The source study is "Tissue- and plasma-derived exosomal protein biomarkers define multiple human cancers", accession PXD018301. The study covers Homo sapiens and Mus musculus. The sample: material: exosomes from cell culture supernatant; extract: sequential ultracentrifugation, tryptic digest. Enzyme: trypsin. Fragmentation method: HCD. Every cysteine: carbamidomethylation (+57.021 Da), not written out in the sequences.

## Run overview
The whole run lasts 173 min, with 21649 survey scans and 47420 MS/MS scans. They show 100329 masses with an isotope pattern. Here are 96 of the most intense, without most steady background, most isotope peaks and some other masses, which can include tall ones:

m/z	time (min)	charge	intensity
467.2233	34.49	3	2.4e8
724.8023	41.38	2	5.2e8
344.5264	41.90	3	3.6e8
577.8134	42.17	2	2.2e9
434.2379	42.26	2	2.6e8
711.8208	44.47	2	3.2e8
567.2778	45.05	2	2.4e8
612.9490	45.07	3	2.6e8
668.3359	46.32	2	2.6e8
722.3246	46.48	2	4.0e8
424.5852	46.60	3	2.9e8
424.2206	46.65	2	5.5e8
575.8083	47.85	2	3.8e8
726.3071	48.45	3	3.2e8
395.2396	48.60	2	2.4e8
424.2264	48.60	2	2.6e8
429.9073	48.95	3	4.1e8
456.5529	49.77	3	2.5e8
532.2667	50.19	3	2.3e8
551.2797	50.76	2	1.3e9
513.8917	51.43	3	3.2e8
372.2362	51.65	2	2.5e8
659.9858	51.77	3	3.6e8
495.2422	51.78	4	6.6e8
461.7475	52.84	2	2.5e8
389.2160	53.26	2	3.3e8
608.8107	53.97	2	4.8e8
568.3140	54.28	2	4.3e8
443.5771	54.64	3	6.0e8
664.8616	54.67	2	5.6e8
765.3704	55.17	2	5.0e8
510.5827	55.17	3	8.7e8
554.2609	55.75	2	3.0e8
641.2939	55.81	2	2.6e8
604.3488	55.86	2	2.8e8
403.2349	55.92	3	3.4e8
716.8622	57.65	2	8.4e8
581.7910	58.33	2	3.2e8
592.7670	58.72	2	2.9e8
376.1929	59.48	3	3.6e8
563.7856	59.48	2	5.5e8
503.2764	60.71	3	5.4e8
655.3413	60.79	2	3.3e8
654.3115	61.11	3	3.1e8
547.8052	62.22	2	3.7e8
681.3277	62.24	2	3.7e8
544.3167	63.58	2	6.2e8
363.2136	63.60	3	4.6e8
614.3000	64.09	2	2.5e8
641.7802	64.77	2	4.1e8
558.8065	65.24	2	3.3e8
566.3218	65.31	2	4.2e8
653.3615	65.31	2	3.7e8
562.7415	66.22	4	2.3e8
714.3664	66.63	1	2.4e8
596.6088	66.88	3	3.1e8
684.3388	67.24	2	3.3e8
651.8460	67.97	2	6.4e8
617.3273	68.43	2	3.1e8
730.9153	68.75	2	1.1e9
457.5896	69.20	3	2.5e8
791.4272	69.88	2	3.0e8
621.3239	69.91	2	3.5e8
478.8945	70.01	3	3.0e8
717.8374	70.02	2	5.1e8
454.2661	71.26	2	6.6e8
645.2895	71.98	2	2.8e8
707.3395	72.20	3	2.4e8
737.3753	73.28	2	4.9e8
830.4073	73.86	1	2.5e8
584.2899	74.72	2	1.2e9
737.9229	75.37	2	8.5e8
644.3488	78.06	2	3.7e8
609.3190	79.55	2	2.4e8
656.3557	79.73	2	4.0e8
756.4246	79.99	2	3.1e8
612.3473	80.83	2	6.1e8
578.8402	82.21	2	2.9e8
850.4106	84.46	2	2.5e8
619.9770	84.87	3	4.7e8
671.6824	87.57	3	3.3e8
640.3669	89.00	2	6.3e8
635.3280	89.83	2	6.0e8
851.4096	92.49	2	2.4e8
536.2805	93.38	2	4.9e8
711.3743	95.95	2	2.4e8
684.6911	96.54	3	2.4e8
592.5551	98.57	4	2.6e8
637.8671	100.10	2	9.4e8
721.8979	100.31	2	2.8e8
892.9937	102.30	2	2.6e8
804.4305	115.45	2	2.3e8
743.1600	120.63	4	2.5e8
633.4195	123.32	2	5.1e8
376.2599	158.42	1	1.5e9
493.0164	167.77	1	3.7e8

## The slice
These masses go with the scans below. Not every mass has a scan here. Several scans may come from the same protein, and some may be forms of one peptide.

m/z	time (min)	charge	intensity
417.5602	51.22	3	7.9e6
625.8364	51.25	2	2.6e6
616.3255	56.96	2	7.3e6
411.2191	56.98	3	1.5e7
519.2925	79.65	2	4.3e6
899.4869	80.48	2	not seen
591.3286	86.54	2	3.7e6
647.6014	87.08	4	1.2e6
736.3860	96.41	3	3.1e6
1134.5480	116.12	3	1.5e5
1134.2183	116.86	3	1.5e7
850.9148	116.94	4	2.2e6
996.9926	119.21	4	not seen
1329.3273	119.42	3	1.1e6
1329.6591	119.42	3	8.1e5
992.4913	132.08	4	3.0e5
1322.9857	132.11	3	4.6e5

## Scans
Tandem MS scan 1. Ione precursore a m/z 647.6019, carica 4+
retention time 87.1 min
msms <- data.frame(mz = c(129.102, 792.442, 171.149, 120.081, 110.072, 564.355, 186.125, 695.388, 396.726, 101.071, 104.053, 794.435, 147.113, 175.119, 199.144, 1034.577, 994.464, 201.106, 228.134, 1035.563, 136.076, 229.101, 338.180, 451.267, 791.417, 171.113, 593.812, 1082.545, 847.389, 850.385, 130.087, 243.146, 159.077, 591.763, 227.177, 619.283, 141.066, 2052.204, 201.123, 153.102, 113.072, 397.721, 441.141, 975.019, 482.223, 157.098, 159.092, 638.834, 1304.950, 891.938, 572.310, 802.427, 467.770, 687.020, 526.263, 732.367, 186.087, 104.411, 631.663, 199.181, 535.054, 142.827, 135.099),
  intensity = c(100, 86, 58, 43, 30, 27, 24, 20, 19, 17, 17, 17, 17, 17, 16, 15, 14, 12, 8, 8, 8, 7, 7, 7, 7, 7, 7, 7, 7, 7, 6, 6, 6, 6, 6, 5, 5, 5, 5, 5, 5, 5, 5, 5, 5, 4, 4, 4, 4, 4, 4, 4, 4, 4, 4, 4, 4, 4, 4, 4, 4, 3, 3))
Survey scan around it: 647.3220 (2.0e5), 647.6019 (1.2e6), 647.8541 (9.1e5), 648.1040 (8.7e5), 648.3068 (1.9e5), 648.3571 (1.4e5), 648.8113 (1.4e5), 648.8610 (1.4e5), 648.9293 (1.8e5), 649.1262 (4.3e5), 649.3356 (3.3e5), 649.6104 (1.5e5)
Peaks accounted for:
| m/z | ion |
|---|---|
| 175.119 | y1 +R |
| 338.180 | y2 +Y |
| 451.267 | y3 +I |
| 564.355 | y4 +I |
| 695.388 | y5 +M |
| 792.442 | y6 +P |
| 396.726 | y6^2+ |
| 1034.577 | y9 +GGK |
| 199.144 | b2 +VV |
| 631.663 | b18^3+ |
| 638.834 | b12-NH3^2+ |
| 171.149 | a2 |
| 186.087 | int QG |
| 186.125 | int GK |
| 199.181 | int II-CO |
| 201.106 | int PM-CO |
| 201.123 | int SL |
| 227.177 | int II |
| 228.134 | int VQ |
| 229.101 | int PM |
| 243.146 | int GGK |
| 101.071 | imm Q |
| 104.053 | imm M |
| 110.072 | imm H |
| 120.081 | imm F |
| 136.076 | imm Y |
Matches: {"VVQGKEPAHLM(ox)SLFGGKPMIIYR": "90%"}
Source protein: Gelsolin (GSN, Q3SX14, Bos taurus), a common contaminant

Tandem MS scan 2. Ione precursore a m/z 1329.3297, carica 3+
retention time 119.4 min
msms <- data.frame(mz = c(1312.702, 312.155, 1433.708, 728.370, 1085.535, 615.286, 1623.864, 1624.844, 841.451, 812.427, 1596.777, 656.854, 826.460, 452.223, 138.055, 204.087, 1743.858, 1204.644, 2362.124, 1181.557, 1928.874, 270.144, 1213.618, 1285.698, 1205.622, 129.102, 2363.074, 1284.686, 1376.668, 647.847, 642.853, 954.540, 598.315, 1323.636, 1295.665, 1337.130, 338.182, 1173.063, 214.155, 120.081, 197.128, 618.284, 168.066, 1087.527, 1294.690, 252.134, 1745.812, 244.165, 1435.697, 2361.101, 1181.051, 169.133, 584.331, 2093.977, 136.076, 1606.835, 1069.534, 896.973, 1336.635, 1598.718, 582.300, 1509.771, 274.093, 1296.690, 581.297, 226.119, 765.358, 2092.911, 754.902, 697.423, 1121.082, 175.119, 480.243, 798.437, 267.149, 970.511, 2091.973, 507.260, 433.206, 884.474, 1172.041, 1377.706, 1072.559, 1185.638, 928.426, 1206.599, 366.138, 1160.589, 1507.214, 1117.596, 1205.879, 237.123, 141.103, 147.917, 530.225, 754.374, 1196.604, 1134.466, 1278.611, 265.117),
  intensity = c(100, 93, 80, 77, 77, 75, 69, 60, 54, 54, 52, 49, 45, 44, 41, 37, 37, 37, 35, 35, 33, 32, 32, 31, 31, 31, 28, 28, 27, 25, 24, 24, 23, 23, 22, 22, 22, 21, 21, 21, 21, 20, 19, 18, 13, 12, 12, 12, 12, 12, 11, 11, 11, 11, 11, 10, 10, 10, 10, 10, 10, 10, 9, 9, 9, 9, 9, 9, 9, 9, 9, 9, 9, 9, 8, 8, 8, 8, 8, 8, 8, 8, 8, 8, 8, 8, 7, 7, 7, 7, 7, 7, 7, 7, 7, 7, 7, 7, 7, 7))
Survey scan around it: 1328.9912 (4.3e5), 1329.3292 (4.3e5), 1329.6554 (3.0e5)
Peaks accounted for:
| m/z | ion |
|---|---|
| 175.119 | y1 +R |
| 338.182 | y2 +Y |
| 452.223 | y3 +N |
| 615.286 | y4 +Y |
| 728.370 | y5 +L |
| 841.451 | y6 +I |
| 954.540 | y7 +I |
| 1117.596 | y8 +Y |
| 1204.644 | y9 +S |
| 1376.668 | y11 +GD |
| 1433.708 | y12 +G |
| 1596.777 | y13 +Y |
| 1743.858 | y14 +F |
| 2091.973 | y17 +YGQ |
| 2361.101 | y20 +PAT |
| 1181.051 | y20^2+ |
| 1336.635 | y23^2+ +PVD |
| 584.331 | b4 |
| 697.423 | b5 +I |
| 826.460 | b6 +E |
| 970.511 | b8 +GS |
| 1085.535 | b9 +D |
| 1213.618 | b10 +K |
| 1312.702 | b11 +V |
| 656.854 | b11^2+ |
| 754.902 | b13^2+ +PV |
| 1623.864 | b14 +D |
| 812.427 | b14^2+ |
| 1121.082 | b20^2+ |
| 1172.041 | y20-H2O^2+ |
| 1196.604 | b10-NH3 |
| 598.315 | b10-H2O^2+ |
| 1294.690 | b11-H2O |
| 1295.665 | b11-NH3 |
| 647.847 | b11-H2O^2+ |
| 1606.835 | b14-NH3 |
| 1507.214 | b27-NH3^2+ |
| 214.155 | a2 |
| 1185.638 | a10 |
| 169.133 | int VP-CO |
| 197.128 | int VP |
| 237.123 | int TY-CO |
| 252.134 | int PAT-H2O |
| 265.117 | int TY |
| 270.144 | int PAT |
| 312.155 | int PVD |
| 433.206 | int PATY |
| 480.243 | int PVDPA |
| 618.284 | int PATYGQ |
| 120.081 | imm F |
| 136.076 | imm Y |
| 1181.557 | y20^2+ isotope |
| 1337.130 | y23^2+ isotope |
| 2362.124 | y20 isotope |
Matches: {"QIWRIEGSDKVPVDPATYGQFYGGDSYIILYNYR as its M+2 isotope": "98%"}
Source protein: Gelsolin (GSN, Q3SX14, Bos taurus), a common contaminant

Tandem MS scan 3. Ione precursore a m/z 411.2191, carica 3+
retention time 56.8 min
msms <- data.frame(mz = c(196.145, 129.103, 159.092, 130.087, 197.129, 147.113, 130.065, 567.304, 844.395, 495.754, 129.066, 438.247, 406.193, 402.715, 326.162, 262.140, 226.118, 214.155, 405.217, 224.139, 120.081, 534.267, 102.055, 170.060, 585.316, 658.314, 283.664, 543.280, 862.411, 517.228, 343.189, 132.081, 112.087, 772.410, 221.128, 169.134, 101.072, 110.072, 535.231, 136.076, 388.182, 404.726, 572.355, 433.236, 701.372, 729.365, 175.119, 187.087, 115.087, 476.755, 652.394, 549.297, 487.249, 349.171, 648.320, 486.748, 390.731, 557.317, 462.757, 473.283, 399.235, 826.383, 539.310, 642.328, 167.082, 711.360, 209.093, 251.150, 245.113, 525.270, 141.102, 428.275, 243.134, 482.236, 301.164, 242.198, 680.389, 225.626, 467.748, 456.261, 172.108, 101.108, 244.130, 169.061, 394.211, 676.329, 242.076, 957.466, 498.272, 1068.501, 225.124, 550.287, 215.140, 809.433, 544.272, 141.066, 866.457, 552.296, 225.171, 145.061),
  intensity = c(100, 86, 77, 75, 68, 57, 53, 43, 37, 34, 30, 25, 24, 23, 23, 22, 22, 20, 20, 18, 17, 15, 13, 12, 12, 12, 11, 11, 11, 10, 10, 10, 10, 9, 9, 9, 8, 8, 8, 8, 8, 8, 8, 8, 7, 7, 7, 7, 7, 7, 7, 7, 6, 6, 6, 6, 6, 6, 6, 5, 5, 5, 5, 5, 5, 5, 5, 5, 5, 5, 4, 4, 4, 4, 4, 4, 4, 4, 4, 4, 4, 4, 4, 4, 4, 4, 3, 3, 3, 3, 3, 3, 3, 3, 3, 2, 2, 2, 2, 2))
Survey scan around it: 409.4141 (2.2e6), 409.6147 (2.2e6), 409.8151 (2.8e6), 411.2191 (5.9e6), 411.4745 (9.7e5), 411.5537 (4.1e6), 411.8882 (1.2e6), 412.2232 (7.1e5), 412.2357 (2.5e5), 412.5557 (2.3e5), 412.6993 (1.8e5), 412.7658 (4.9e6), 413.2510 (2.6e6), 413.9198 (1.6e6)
Peaks accounted for:
| m/z | ion |
|---|---|
| 147.113 | y1 +K |
| 262.140 | y2 +D |
| 349.171 | y3 +S |
| 406.193 | y4 +G |
| 535.231 | y5 +E |
| 648.320 | y6 +I |
| 402.715 | y7^2+ +R |
| 495.754 | y8^2+ +W |
| 552.296 | y9^2+ +I |
| 129.103 | y1-H2O |
| 130.087 | y1-NH3 |
| 244.130 | y2-H2O |
| 245.113 | y2-NH3 |
| 388.182 | y4-H2O |
| 517.228 | y5-H2O |
| 486.748 | y8-H2O^2+ |
| 224.139 | b2-H2O |
| 225.124 | b2-NH3 |
| 567.304 | b4-NH3 |
| 283.664 | b4-H2O^2+ |
| 680.389 | b5-NH3 |
| 809.433 | b6-NH3 |
| 404.726 | b6-H2O^2+ |
| 866.457 | b7-NH3 |
| 433.236 | b7-H2O^2+ |
| 476.755 | b8-H2O^2+ |
| 534.267 | b9-H2O^2+ |
| 101.072 | a1 |
| 214.155 | a2 |
| 405.217 | parent-H2O^3+ |
| 145.061 | int GS |
| 215.140 | int IE-CO |
| 243.134 | int IE |
| 343.189 | int WR |
| 399.235 | int RIE |
| 585.316 | int WRIE |
| 101.108 | imm K |
| 102.055 | imm E |
| 112.087 | imm R-NH3 |
| 159.092 | imm W |
| 487.249 | y8-H2O^2+ isotope |
Matches: {"QIWRIEGSDK": "99%"}
Source protein: Gelsolin (GSN, Q3SX14, Bos taurus), a common contaminant

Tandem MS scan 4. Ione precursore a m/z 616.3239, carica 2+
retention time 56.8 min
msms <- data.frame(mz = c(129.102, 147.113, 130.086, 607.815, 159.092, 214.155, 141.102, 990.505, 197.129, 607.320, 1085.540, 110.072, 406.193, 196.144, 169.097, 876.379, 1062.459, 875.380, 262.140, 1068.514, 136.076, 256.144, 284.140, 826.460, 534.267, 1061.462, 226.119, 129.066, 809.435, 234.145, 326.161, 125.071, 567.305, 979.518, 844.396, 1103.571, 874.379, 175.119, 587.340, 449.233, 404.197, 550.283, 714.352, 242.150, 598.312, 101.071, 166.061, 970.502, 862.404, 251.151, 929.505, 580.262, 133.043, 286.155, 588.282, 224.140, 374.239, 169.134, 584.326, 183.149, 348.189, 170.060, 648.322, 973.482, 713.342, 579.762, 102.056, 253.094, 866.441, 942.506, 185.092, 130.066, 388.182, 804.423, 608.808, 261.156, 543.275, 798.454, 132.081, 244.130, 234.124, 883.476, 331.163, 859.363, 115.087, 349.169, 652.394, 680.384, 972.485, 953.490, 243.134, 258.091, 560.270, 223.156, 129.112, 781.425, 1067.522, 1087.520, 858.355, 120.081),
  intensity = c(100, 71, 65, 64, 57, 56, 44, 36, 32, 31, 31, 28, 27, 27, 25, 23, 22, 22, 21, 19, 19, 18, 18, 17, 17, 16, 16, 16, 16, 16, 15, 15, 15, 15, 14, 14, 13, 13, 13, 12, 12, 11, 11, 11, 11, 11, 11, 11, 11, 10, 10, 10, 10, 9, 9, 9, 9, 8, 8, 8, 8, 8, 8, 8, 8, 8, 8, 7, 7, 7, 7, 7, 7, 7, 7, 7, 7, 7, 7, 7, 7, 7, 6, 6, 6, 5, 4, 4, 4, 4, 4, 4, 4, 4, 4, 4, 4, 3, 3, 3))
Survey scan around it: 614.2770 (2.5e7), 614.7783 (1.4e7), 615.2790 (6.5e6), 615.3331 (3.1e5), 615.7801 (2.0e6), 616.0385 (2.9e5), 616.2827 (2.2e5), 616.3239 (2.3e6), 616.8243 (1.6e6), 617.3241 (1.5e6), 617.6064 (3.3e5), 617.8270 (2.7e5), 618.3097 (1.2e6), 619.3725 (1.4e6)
Same neutral mass as scan 3, at another charge and at about the same time. Recurring here: that scan's y1, y2, y3, y4 and y6.
Peaks accounted for:
| m/z | ion |
|---|---|
| 147.113 | y1 +K |
| 262.140 | y2 +D |
| 349.169 | y3 +S |
| 406.193 | y4 +G |
| 648.322 | y6 +IE |
| 804.423 | y7 +R |
| 990.505 | y8 +W |
| 1103.571 | y9 +I |
| 242.150 | b2 +QI |
| 584.326 | b4 +WR |
| 826.460 | b6 +IE |
| 883.476 | b7 +G |
| 970.502 | b8 +S |
| 1085.540 | b9 +D |
| 543.275 | b9^2+ |
| 129.102 | y1-H2O |
| 130.086 | y1-NH3 |
| 244.130 | y2-H2O |
| 331.163 | y3-H2O |
| 388.182 | y4-H2O |
| 972.485 | y8-H2O |
| 973.482 | y8-NH3 |
| 224.140 | b2-H2O |
| 567.305 | b4-NH3 |
| 680.384 | b5-NH3 |
| 809.435 | b6-NH3 |
| 866.441 | b7-NH3 |
| 953.490 | b8-NH3 |
| 1067.522 | b9-H2O |
| 1068.514 | b9-NH3 |
| 534.267 | b9-H2O^2+ |
| 101.071 | a1 |
| 214.155 | a2 |
| 607.320 | parent-H2O^2+ |
| 607.815 | parent-NH3^2+ |
| 243.134 | int IE |
| 102.056 | imm E |
| 129.112 | imm R |
| 159.092 | imm W |
Matches: {"QIWRIEGSDK": "99%"}
Source protein: Gelsolin (GSN, Q3SX14, Bos taurus), a common contaminant

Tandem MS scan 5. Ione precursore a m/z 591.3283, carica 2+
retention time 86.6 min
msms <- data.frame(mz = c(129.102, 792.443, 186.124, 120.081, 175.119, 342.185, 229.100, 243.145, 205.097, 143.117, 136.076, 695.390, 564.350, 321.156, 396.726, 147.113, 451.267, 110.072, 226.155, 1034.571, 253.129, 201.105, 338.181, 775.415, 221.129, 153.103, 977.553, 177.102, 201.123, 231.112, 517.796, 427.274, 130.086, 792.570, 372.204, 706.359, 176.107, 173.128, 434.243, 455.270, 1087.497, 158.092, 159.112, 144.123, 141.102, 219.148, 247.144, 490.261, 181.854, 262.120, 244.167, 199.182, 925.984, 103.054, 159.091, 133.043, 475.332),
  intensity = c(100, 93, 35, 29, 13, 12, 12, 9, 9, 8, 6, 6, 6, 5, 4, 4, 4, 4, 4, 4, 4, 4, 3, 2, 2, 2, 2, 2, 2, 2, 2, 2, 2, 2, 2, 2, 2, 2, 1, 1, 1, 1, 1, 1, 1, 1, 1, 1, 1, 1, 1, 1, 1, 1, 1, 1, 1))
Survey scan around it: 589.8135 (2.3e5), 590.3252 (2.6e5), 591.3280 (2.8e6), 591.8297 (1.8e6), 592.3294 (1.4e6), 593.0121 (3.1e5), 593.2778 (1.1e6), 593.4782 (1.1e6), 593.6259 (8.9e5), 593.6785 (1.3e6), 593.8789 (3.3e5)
Compared with scan 1, the neutral mass is about 1405.74 Da lighter. The peaks in common include that scan's y1, y2, y3, y4, y5, y6 and y6^2+.
Peaks accounted for:
| m/z | ion |
|---|---|
| 175.119 | y1 +R |
| 338.181 | y2 +Y |
| 451.267 | y3 +I |
| 564.350 | y4 +I |
| 695.390 | y5 +M |
| 792.443 | y6 +P |
| 396.726 | y6^2+ |
| 977.553 | y8 +GK |
| 517.796 | y9^2+ +G |
| 205.097 | b2 +FG |
| 262.120 | b3 +G |
| 158.092 | y1-NH3 |
| 321.156 | y2-NH3 |
| 434.243 | y3-NH3 |
| 775.415 | y6-NH3 |
| 372.204 | b4-H2O |
| 177.102 | a2 |
| 186.124 | int GK |
| 201.105 | int PM-CO |
| 226.155 | int KP |
| 229.100 | int PM |
| 243.145 | int GGK |
| 342.185 | int PMI |
| 455.270 | int PMII |
| 120.081 | imm F |
| 136.076 | imm Y |
Matches: {"FGGKPMIIYR": "99%"}
Source protein: Gelsolin (GSN, Q3SX14, Bos taurus), a common contaminant

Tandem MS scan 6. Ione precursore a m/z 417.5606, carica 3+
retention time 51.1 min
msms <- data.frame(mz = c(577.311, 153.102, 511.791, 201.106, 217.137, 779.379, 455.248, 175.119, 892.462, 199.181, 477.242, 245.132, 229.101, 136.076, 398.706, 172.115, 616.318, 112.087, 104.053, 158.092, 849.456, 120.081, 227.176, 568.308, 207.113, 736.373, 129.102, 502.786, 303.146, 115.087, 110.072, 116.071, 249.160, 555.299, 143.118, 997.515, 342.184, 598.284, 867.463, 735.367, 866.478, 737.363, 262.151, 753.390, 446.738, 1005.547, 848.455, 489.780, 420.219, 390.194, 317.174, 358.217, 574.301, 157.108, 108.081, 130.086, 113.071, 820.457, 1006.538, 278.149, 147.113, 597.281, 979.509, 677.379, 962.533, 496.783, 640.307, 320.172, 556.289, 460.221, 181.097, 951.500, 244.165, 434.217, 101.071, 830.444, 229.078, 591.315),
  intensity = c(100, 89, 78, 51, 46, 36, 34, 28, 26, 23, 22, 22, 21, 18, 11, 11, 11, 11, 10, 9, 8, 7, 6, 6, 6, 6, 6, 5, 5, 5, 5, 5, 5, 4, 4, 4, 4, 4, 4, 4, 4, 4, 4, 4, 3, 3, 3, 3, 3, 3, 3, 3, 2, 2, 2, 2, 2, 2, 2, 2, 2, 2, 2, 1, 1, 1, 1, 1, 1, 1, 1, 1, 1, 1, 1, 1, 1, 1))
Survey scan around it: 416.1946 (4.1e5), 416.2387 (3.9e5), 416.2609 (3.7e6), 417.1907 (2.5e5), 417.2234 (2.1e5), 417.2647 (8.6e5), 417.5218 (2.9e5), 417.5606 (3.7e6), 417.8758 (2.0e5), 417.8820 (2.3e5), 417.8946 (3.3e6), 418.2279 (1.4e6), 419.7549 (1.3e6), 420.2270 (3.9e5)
Peaks accounted for:
| m/z | ion |
|---|---|
| 175.119 | y1 +R |
| 262.151 | y2 +S |
| 420.219 | y4 +GT |
| 477.242 | y5 +G |
| 317.174 | y6^2+ +R |
| 398.706 | y7^2+ +Y |
| 455.248 | y8^2+ +I |
| 511.791 | y9^2+ +I |
| 577.311 | y10^2+ +M |
| 229.101 | b2 +PM |
| 342.184 | b3 +I |
| 157.108 | y1-H2O |
| 158.092 | y1-NH3 |
| 616.318 | y6-NH3 |
| 779.379 | y7-NH3 |
| 390.194 | y7-NH3^2+ |
| 892.462 | y8-NH3 |
| 446.738 | y8-NH3^2+ |
| 1005.547 | y9-NH3 |
| 502.786 | y9-H2O^2+ |
| 568.308 | y10-H2O^2+ |
| 201.106 | a2 |
| 199.181 | int II-CO |
| 217.137 | int MI-CO |
| 227.176 | int II |
| 245.132 | int MI |
| 320.172 | int YR |
| 358.217 | int MII |
| 434.217 | int YRGG |
| 104.053 | imm M |
| 112.087 | imm R-NH3 |
| 136.076 | imm Y |
Matches: {"PMIIYRGGTSR": "99%"}
Source protein: Gelsolin (GSN, Q3SX14, Bos taurus), a common contaminant

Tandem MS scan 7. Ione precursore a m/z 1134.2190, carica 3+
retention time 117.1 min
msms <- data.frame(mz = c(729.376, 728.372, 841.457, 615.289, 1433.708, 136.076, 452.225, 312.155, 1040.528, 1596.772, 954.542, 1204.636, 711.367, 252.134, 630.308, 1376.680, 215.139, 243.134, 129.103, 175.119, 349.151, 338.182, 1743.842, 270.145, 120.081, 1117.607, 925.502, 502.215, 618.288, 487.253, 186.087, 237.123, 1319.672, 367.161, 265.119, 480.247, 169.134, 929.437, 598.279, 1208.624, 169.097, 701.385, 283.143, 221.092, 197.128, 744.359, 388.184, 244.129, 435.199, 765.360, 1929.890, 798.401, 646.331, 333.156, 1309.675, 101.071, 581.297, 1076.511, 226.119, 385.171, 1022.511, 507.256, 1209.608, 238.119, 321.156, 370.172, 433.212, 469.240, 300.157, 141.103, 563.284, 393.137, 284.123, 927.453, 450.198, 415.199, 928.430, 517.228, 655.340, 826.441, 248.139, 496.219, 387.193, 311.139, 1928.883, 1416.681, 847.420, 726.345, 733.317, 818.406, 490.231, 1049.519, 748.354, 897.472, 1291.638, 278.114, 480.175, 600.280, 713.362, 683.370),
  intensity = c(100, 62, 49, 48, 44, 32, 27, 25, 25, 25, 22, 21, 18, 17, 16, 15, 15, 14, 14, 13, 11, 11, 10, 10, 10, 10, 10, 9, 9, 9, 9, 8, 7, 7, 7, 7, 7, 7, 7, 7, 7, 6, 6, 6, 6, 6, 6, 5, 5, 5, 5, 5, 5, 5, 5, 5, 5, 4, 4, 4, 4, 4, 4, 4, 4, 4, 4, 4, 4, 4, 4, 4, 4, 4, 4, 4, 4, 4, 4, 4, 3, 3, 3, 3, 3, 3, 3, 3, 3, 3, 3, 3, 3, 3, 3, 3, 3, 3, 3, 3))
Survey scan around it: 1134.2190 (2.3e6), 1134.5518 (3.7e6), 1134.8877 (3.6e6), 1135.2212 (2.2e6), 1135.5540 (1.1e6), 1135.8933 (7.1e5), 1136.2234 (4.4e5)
Peaks accounted for:
| m/z | ion |
|---|---|
| 175.119 | y1 +R |
| 338.182 | y2 +Y |
| 452.225 | y3 +N |
| 615.289 | y4 +Y |
| 728.372 | y5 +L |
| 841.457 | y6 +I |
| 954.542 | y7 +I |
| 1117.607 | y8 +Y |
| 1204.636 | y9 +S |
| 1319.672 | y10 +D |
| 1376.680 | y11 +G |
| 1433.708 | y12 +G |
| 1596.772 | y13 +Y |
| 1743.842 | y14 +F |
| 243.134 | b2 +IE |
| 300.157 | b3 +G |
| 387.193 | b4 +S |
| 502.215 | b5 +D |
| 630.308 | b6 +K |
| 729.376 | b7 +V |
| 826.441 | b8 +P |
| 925.502 | b9 +V |
| 1040.528 | b10 +D |
| 1208.624 | b12 +PA |
| 1309.675 | b13 +T |
| 655.340 | b13^2+ |
| 321.156 | y2-NH3 |
| 435.199 | y3-NH3 |
| 1416.681 | y12-NH3 |
| 927.453 | y15-H2O^2+ |
| 711.367 | b7-H2O |
| 1022.511 | b10-H2O |
| 646.331 | b13-H2O^2+ |
| 215.139 | a2 |
| 701.385 | a7 |
| 141.103 | int PA-CO |
| 169.097 | int PA |
| 169.134 | int VP-CO |
| 186.087 | int GQ |
| 197.128 | int VP |
| 221.092 | int YG |
| 237.123 | int TY-CO |
| 244.129 | int DK |
| 252.134 | int PAT-H2O |
| 265.119 | int TY |
| 270.145 | int PAT |
| 278.114 | int YN |
| 283.143 | int FY-CO |
| 284.123 | int DPA |
| 311.139 | int FY |
| 312.155 | int PVD |
| 333.156 | int GQF |
| 349.151 | int YGQ |
| 385.171 | int DPAT |
| 388.184 | int GSDK |
| 433.212 | int PATY |
| 450.198 | int TYGQ |
| 480.247 | int PVDPA |
| 490.231 | int PATYG |
| 496.219 | int YGQF |
| 581.297 | int PVDPAT |
| 618.288 | int PATYGQ |
| 101.071 | imm Q |
| 120.081 | imm F |
| 136.076 | imm Y |
Matches: {"IEGSDKVPVDPATYGQFYGGDSYIILYNYR": "99%"}
Source protein: Gelsolin (GSN, Q3SX14, Bos taurus), a common contaminant

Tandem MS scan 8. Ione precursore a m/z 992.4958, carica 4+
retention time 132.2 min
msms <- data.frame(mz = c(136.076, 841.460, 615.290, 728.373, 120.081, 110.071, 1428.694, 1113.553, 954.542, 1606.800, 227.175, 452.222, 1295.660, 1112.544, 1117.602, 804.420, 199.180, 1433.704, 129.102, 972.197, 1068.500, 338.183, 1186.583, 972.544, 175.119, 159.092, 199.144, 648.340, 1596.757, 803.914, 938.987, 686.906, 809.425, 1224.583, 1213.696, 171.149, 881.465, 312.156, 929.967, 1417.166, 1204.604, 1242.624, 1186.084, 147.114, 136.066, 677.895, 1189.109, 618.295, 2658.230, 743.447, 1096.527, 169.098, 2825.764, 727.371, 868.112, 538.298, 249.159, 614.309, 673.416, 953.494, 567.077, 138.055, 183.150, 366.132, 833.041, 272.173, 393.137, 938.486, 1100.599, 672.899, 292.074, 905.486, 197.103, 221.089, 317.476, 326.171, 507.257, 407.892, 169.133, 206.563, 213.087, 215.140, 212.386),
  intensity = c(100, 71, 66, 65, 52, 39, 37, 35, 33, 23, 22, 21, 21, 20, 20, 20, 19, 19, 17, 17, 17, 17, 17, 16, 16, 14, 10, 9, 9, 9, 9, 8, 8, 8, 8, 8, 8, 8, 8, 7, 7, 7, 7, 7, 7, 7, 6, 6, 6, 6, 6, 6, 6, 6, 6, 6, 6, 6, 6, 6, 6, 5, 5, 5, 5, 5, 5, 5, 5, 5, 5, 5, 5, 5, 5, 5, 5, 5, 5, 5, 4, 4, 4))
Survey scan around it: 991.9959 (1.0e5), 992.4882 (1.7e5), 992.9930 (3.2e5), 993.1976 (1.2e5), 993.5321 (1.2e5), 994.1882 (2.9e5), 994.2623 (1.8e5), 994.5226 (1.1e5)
Relative to scan 7, the neutral mass is about 566.32 Da heavier. Shared peaks include scan 7's y3, y4, y5, y6, y7, y8, y12 and y13. Shifted by that mass, divided by the ion's charge: scan 7's b4 to 953.494 (b8 here), b13^2+ to 938.486 (b17^2+ here).
Peaks accounted for:
| m/z | ion |
|---|---|
| 175.119 | y1 +R |
| 338.183 | y2 +Y |
| 452.222 | y3 +N |
| 615.290 | y4 +Y |
| 728.373 | y5 +L |
| 841.460 | y6 +I |
| 954.542 | y7 +I |
| 1117.602 | y8 +Y |
| 1433.704 | y12 |
| 1596.757 | y13 +Y |
| 1096.527 | y29^3+ |
| 809.425 | b6 |
| 953.494 | b8 +GS |
| 1068.500 | b9 +D |
| 1295.660 | b11 +KV |
| 648.340 | b11^2+ |
| 1606.800 | b14 +PVD |
| 803.914 | b14^2+ |
| 938.486 | b17^2+ +PAT |
| 1112.544 | b20^2+ +YGQ |
| 1186.084 | b21^2+ +F |
| 1100.599 | y8-NH3 |
| 929.967 | b17-NH3^2+ |
| 1417.166 | b26-NH3^2+ |
| 169.098 | int PA |
| 199.180 | int II-CO |
| 213.087 | int DP |
| 227.175 | int II |
| 312.156 | int PVD |
| 366.132 | int DSY |
| 393.137 | int YGGD |
| 120.081 | imm F |
| 136.076 | imm Y |
| 159.092 | imm W |
| 938.987 | b17^2+ isotope |
| 1186.583 | b21^2+ isotope |
Matches: {"(pyro)-QIWRIEGSDKVPVDPATYGQFYGGDSYIILYNYR": "90%"}
Source protein: Gelsolin (GSN, Q3SX14, Bos taurus), a common contaminant

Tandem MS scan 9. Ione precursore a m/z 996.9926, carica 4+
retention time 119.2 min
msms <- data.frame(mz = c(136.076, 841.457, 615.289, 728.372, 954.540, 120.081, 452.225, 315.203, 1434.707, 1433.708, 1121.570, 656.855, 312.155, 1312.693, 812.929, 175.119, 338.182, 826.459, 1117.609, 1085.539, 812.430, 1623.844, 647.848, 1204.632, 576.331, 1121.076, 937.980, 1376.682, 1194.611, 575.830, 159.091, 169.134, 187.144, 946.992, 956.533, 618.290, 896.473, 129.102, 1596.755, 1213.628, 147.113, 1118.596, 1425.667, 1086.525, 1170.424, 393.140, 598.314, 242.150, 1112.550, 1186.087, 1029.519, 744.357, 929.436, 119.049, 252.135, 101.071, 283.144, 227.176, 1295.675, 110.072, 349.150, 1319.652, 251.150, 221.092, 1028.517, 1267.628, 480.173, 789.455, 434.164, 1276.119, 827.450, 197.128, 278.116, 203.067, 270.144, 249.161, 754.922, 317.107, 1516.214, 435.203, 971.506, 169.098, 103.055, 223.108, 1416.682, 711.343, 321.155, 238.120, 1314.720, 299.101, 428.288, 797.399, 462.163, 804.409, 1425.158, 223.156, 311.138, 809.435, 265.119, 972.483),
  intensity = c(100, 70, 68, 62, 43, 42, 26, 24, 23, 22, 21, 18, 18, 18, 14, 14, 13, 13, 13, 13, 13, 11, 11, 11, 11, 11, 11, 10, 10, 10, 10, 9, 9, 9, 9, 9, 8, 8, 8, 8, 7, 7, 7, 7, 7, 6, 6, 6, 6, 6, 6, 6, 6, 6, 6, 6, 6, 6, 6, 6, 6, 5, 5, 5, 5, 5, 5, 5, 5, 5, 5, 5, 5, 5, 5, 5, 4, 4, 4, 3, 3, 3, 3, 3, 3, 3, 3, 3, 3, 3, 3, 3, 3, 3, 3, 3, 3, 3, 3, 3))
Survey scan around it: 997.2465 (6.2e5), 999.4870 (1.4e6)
Peaks accounted for:
| m/z | ion |
|---|---|
| 175.119 | y1 +R |
| 338.182 | y2 +Y |
| 452.225 | y3 +N |
| 615.289 | y4 +Y |
| 728.372 | y5 +L |
| 841.457 | y6 +I |
| 954.540 | y7 +I |
| 1117.609 | y8 +Y |
| 1204.632 | y9 +S |
| 1319.652 | y10 +D |
| 1376.682 | y11 +G |
| 1433.708 | y12 +G |
| 1596.755 | y13 +Y |
| 242.150 | b2 +QI |
| 826.459 | b6 |
| 1085.539 | b9 +GSD |
| 1213.628 | b10 +K |
| 1312.693 | b11 +V |
| 656.855 | b11^2+ |
| 754.922 | b13^2+ +PV |
| 1623.844 | b14 +D |
| 812.430 | b14^2+ |
| 896.473 | b16^2+ +PA |
| 946.992 | b17^2+ +T |
| 1028.517 | b18^2+ +Y |
| 1121.076 | b20^2+ +GQ |
| 1194.611 | b21^2+ +F |
| 1276.119 | b22^2+ +Y |
| 321.155 | y2-NH3 |
| 435.203 | y3-NH3 |
| 711.343 | y5-NH3 |
| 1416.682 | y12-NH3 |
| 809.435 | b6-NH3 |
| 598.314 | b10-H2O^2+ |
| 1295.675 | b11-NH3 |
| 647.848 | b11-H2O^2+ |
| 937.980 | b17-H2O^2+ |
| 1112.550 | b20-NH3^2+ |
| 1186.087 | b21-NH3^2+ |
| 1267.628 | b22-NH3^2+ |
| 1425.158 | b26-H2O^2+ |
| 1425.667 | b26-NH3^2+ |
| 101.071 | a1 |
| 169.098 | int PA |
| 169.134 | int VP-CO |
| 197.128 | int VP |
| 203.067 | int SD |
| 221.092 | int YG |
| 227.176 | int II |
| 252.135 | int PAT-H2O |
| 265.119 | int TY |
| 270.144 | int PAT |
| 278.116 | int YN |
| 283.144 | int FY-CO |
| 311.138 | int FY |
| 312.155 | int PVD |
| 317.107 | int GGDS |
| 349.150 | int YGQ |
| 393.140 | int YGGD |
| 618.290 | int PATYGQ |
| 120.081 | imm F |
| 136.076 | imm Y |
| 159.091 | imm W |
| 812.929 | b14^2+ isotope |
| 1121.570 | b20^2+ isotope |
| 1434.707 | y12 isotope |
Matches: {"QIWRIEGSDKVPVDPATYGQFYGGDSYIILYNYR as its M+1 isotope": "80%", "QIWRIEGSDKVPVDPATYGQ(deam)FYGGDSYIILYNYR": "20%"}
Either deamidation, or the instrument picked a heavier isotope.
Source protein: Gelsolin (GSN, Q3SX14, Bos taurus), a common contaminant

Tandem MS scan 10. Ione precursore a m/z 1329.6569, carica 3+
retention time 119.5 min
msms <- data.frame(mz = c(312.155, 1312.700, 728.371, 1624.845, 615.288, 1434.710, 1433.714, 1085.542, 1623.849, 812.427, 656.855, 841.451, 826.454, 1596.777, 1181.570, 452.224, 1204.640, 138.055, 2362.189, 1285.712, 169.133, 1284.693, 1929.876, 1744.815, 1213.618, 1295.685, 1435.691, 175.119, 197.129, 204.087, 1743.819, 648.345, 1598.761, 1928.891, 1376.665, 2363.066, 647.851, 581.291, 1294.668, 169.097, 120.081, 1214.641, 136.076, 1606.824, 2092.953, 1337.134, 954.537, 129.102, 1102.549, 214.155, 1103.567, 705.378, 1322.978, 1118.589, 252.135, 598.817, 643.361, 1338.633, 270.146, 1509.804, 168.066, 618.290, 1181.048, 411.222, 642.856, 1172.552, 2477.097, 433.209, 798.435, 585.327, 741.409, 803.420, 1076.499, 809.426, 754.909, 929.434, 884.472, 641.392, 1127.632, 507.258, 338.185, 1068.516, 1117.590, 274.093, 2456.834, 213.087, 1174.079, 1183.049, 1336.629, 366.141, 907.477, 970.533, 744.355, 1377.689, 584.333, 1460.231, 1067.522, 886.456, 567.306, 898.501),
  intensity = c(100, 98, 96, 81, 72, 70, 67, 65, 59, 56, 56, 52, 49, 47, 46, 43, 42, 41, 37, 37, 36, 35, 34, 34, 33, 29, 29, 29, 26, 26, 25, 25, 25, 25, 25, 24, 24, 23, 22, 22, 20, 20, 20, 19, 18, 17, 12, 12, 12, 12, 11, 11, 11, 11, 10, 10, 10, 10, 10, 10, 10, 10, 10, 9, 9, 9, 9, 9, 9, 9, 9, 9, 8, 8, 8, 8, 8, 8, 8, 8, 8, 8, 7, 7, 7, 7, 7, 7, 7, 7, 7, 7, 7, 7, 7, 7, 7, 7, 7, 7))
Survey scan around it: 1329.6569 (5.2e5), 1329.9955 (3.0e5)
Peaks accounted for:
| m/z | ion |
|---|---|
| 175.119 | y1 +R |
| 338.185 | y2 +Y |
| 452.224 | y3 +N |
| 615.288 | y4 +Y |
| 728.371 | y5 +L |
| 841.451 | y6 +I |
| 954.537 | y7 +I |
| 1117.590 | y8 +Y |
| 1204.640 | y9 +S |
| 1376.665 | y11 +GD |
| 1433.714 | y12 +G |
| 1596.777 | y13 +Y |
| 1743.819 | y14 +F |
| 1929.876 | y16 +GQ(deam) |
| 2092.953 | y17 +Y |
| 1181.570 | y20^2+ +PAT |
| 2477.097 | y21 +D |
| 1337.134 | y23^2+ +PV |
| 584.333 | b4 |
| 826.454 | b6 +IE |
| 1085.542 | b9 +GSD |
| 1213.618 | b10 +K |
| 1312.700 | b11 +V |
| 656.855 | b11^2+ |
| 705.378 | b12^2+ +P |
| 754.909 | b13^2+ +V |
| 1623.849 | b14 +D |
| 812.427 | b14^2+ |
| 1172.552 | y20-H2O^2+ |
| 567.306 | b4-NH3 |
| 809.426 | b6-NH3 |
| 1067.522 | b9-H2O |
| 1068.516 | b9-NH3 |
| 598.817 | b10-NH3^2+ |
| 1294.668 | b11-H2O |
| 1295.685 | b11-NH3 |
| 647.851 | b11-H2O^2+ |
| 648.345 | b11-NH3^2+ |
| 1606.824 | b14-NH3 |
| 803.420 | b14-H2O^2+ |
| 214.155 | a2 |
| 1322.978 | parent-H2O^3+ |
| 169.097 | int PA |
| 169.133 | int VP-CO |
| 197.129 | int VP |
| 213.087 | int DP |
| 252.135 | int PAT-H2O |
| 270.146 | int PAT |
| 312.155 | int PVD |
| 411.222 | int VPVD |
| 433.209 | int PATY |
| 581.291 | int PVDPAT |
| 120.081 | imm F |
| 136.076 | imm Y |
| 1118.589 | y8 isotope |
| 1434.710 | y12 isotope |
| 1624.845 | b14 isotope |
| 1744.815 | y14 isotope |
Matches: {"QIWRIEGSDKVPVDPATYGQ(deam)FYGGDSYIILYNYR as its M+2 isotope": "65%", "QIWRIEGSDKVPVDPATYGQFYGGDSYIILYNYR as its M+3 isotope": "25%"}
Either deamidation, or the instrument picked a heavier isotope.
Source protein: Gelsolin (GSN, Q3SX14, Bos taurus), a common contaminant

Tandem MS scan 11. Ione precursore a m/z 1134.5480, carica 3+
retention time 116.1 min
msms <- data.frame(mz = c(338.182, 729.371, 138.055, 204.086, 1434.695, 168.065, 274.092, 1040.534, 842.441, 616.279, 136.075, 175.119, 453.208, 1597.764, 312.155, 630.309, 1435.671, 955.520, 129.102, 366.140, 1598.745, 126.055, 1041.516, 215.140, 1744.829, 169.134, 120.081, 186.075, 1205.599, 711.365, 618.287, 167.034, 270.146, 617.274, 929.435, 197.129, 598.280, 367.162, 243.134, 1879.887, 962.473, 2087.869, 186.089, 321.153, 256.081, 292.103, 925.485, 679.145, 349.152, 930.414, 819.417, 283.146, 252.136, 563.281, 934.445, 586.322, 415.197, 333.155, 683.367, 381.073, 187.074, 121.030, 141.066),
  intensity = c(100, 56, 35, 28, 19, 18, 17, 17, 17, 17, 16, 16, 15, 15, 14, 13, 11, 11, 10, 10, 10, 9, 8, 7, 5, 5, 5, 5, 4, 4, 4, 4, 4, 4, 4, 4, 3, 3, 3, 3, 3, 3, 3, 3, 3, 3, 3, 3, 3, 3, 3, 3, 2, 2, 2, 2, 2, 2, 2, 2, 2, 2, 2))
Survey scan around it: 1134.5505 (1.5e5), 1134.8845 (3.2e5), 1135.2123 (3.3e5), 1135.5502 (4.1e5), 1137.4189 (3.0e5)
Against scan 7, the neutral mass is about 0.99 Da heavier. Recurring here: that scan's b2, b6, b7, b9, b10, y1 and y2. Moved by the same mass: that scan's y3 to 453.208, y4 to 616.279, y6 to 842.441, y7 to 955.520, y9 to 1205.599.
Peaks accounted for:
| m/z | ion |
|---|---|
| 175.119 | y1 +R |
| 338.182 | y2 +Y |
| 453.208 | y3 +N(deam) |
| 616.279 | y4 +Y |
| 842.441 | y6 +IL |
| 955.520 | y7 +I |
| 1205.599 | y9 +SY |
| 1434.695 | y12 +GGD |
| 1597.764 | y13 +Y |
| 1744.829 | y14 +F |
| 243.134 | b2 +IE |
| 630.309 | b6 |
| 729.371 | b7 +V |
| 925.485 | b9 +PV |
| 1040.534 | b10 +D |
| 321.153 | y2-NH3 |
| 711.365 | b7-H2O |
| 215.140 | a2 |
| 169.134 | int VP-CO |
| 197.129 | int VP |
| 252.136 | int PAT-H2O |
| 270.146 | int PAT |
| 312.155 | int PVD |
| 333.155 | int GQF |
| 349.152 | int YGQ |
| 618.287 | int PATYGQ |
| 120.081 | imm F |
| 136.075 | imm Y |
Matches: {"IEGSDKVPVDPATYGQFYGGDSYIILYN(deam)YR": "99%"}
Source protein: Gelsolin (GSN, Q3SX14, Bos taurus), a common contaminant

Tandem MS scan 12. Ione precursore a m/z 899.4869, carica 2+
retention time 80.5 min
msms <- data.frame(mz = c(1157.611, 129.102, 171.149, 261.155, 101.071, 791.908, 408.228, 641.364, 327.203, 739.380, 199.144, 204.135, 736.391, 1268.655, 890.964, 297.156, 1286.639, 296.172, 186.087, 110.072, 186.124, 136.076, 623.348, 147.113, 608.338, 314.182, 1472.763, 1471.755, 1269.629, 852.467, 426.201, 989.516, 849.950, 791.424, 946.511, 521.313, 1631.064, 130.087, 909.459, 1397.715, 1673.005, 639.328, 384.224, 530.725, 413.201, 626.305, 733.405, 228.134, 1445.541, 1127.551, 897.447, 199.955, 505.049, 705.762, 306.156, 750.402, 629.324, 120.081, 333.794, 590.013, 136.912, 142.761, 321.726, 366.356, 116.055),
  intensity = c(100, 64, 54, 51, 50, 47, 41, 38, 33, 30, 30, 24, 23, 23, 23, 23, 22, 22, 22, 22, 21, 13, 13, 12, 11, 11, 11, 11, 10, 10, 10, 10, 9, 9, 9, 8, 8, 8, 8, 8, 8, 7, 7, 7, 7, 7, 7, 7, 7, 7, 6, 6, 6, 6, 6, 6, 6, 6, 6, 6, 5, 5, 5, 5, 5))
Peaks accounted for:
| m/z | ion |
|---|---|
| 147.113 | y1 +K |
| 204.135 | y2 +G |
| 261.155 | y3 +G |
| 408.228 | y4 +F |
| 521.313 | y5 +L |
| 608.338 | y6 +S |
| 739.380 | y7 +M |
| 852.467 | y8 +L |
| 989.516 | y9 +H |
| 1157.611 | y11 +PA |
| 1286.639 | y12 +E |
| 1471.755 | y14 +GK |
| 736.391 | y14^2+ |
| 849.950 | y16^2+ +VQ |
| 199.144 | b2 +VV |
| 327.203 | b3 +Q |
| 384.224 | b4 +G |
| 641.364 | b6 +KE |
| 946.511 | b9 +PAH |
| 639.328 | b12^2+ +LMS |
| 129.102 | y1-H2O |
| 130.087 | y1-NH3 |
| 186.124 | y2-H2O |
| 1268.655 | y12-H2O |
| 1269.629 | y12-NH3 |
| 1397.715 | y13-NH3 |
| 791.424 | y15-H2O^2+ |
| 791.908 | y15-NH3^2+ |
| 623.348 | b6-H2O |
| 171.149 | a2 |
| 890.964 | parent-NH3^2+ |
| 186.087 | int QG |
| 228.134 | int VQ |
| 306.156 | int PAH |
| 314.182 | int QGK |
| 101.071 | imm Q |
| 110.072 | imm H |
| 120.081 | imm F |
| 1472.763 | y14 isotope |
Matches: {"VVQGKEPAHLMSLFGGK": "99%"}
Source protein: Gelsolin (GSN, Q3SX14, Bos taurus), a common contaminant

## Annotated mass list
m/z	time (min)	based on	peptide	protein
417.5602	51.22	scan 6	PMIIYRGGTSR	GSN of Bos taurus, a contaminant
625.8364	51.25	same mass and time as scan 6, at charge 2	PMIIYRGGTSR	GSN of Bos taurus, a contaminant
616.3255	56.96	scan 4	QIWRIEGSDK	GSN of Bos taurus, a contaminant
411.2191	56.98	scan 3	QIWRIEGSDK	GSN of Bos taurus, a contaminant
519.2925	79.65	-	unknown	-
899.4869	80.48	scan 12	VVQGKEPAHLMSLFGGK	GSN of Bos taurus, a contaminant
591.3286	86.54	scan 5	FGGKPMIIYR	GSN of Bos taurus, a contaminant
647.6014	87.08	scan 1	VVQGKEPAHLM(ox)SLFGGKPMIIYR	GSN of Bos taurus, a contaminant
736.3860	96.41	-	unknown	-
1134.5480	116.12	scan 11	IEGSDKVPVDPATYGQFYGGDSYIILYN(deam)YR	GSN of Bos taurus, a contaminant
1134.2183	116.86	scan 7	IEGSDKVPVDPATYGQFYGGDSYIILYNYR	GSN of Bos taurus, a contaminant
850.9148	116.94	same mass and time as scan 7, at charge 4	IEGSDKVPVDPATYGQFYGGDSYIILYNYR	GSN of Bos taurus, a contaminant
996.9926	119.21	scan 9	QIWRIEGSDKVPVDPATYGQFYGGDSYIILYNYR as its M+1 isotope (uncertain)	GSN of Bos taurus, a contaminant
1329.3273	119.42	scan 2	QIWRIEGSDKVPVDPATYGQFYGGDSYIILYNYR as its M+2 isotope	GSN of Bos taurus, a contaminant
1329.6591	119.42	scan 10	QIWRIEGSDKVPVDPATYGQ(deam)FYGGDSYIILYNYR as its M+2 isotope (uncertain)	GSN of Bos taurus, a contaminant
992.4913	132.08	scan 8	(pyro)-QIWRIEGSDKVPVDPATYGQFYGGDSYIILYNYR	GSN of Bos taurus, a contaminant
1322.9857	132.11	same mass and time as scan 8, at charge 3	(pyro)-QIWRIEGSDKVPVDPATYGQFYGGDSYIILYNYR	GSN of Bos taurus, a contaminant

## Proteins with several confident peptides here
- Scans 1, 2, 3, 4, 5, 6, 7, 8, 9, 10, 11 and 12: 7 peptides of Gelsolin (GSN, Q3SX14, Bos taurus), a common contaminant. These scans cover residues 397-430 and 475-502 of its 731 residues.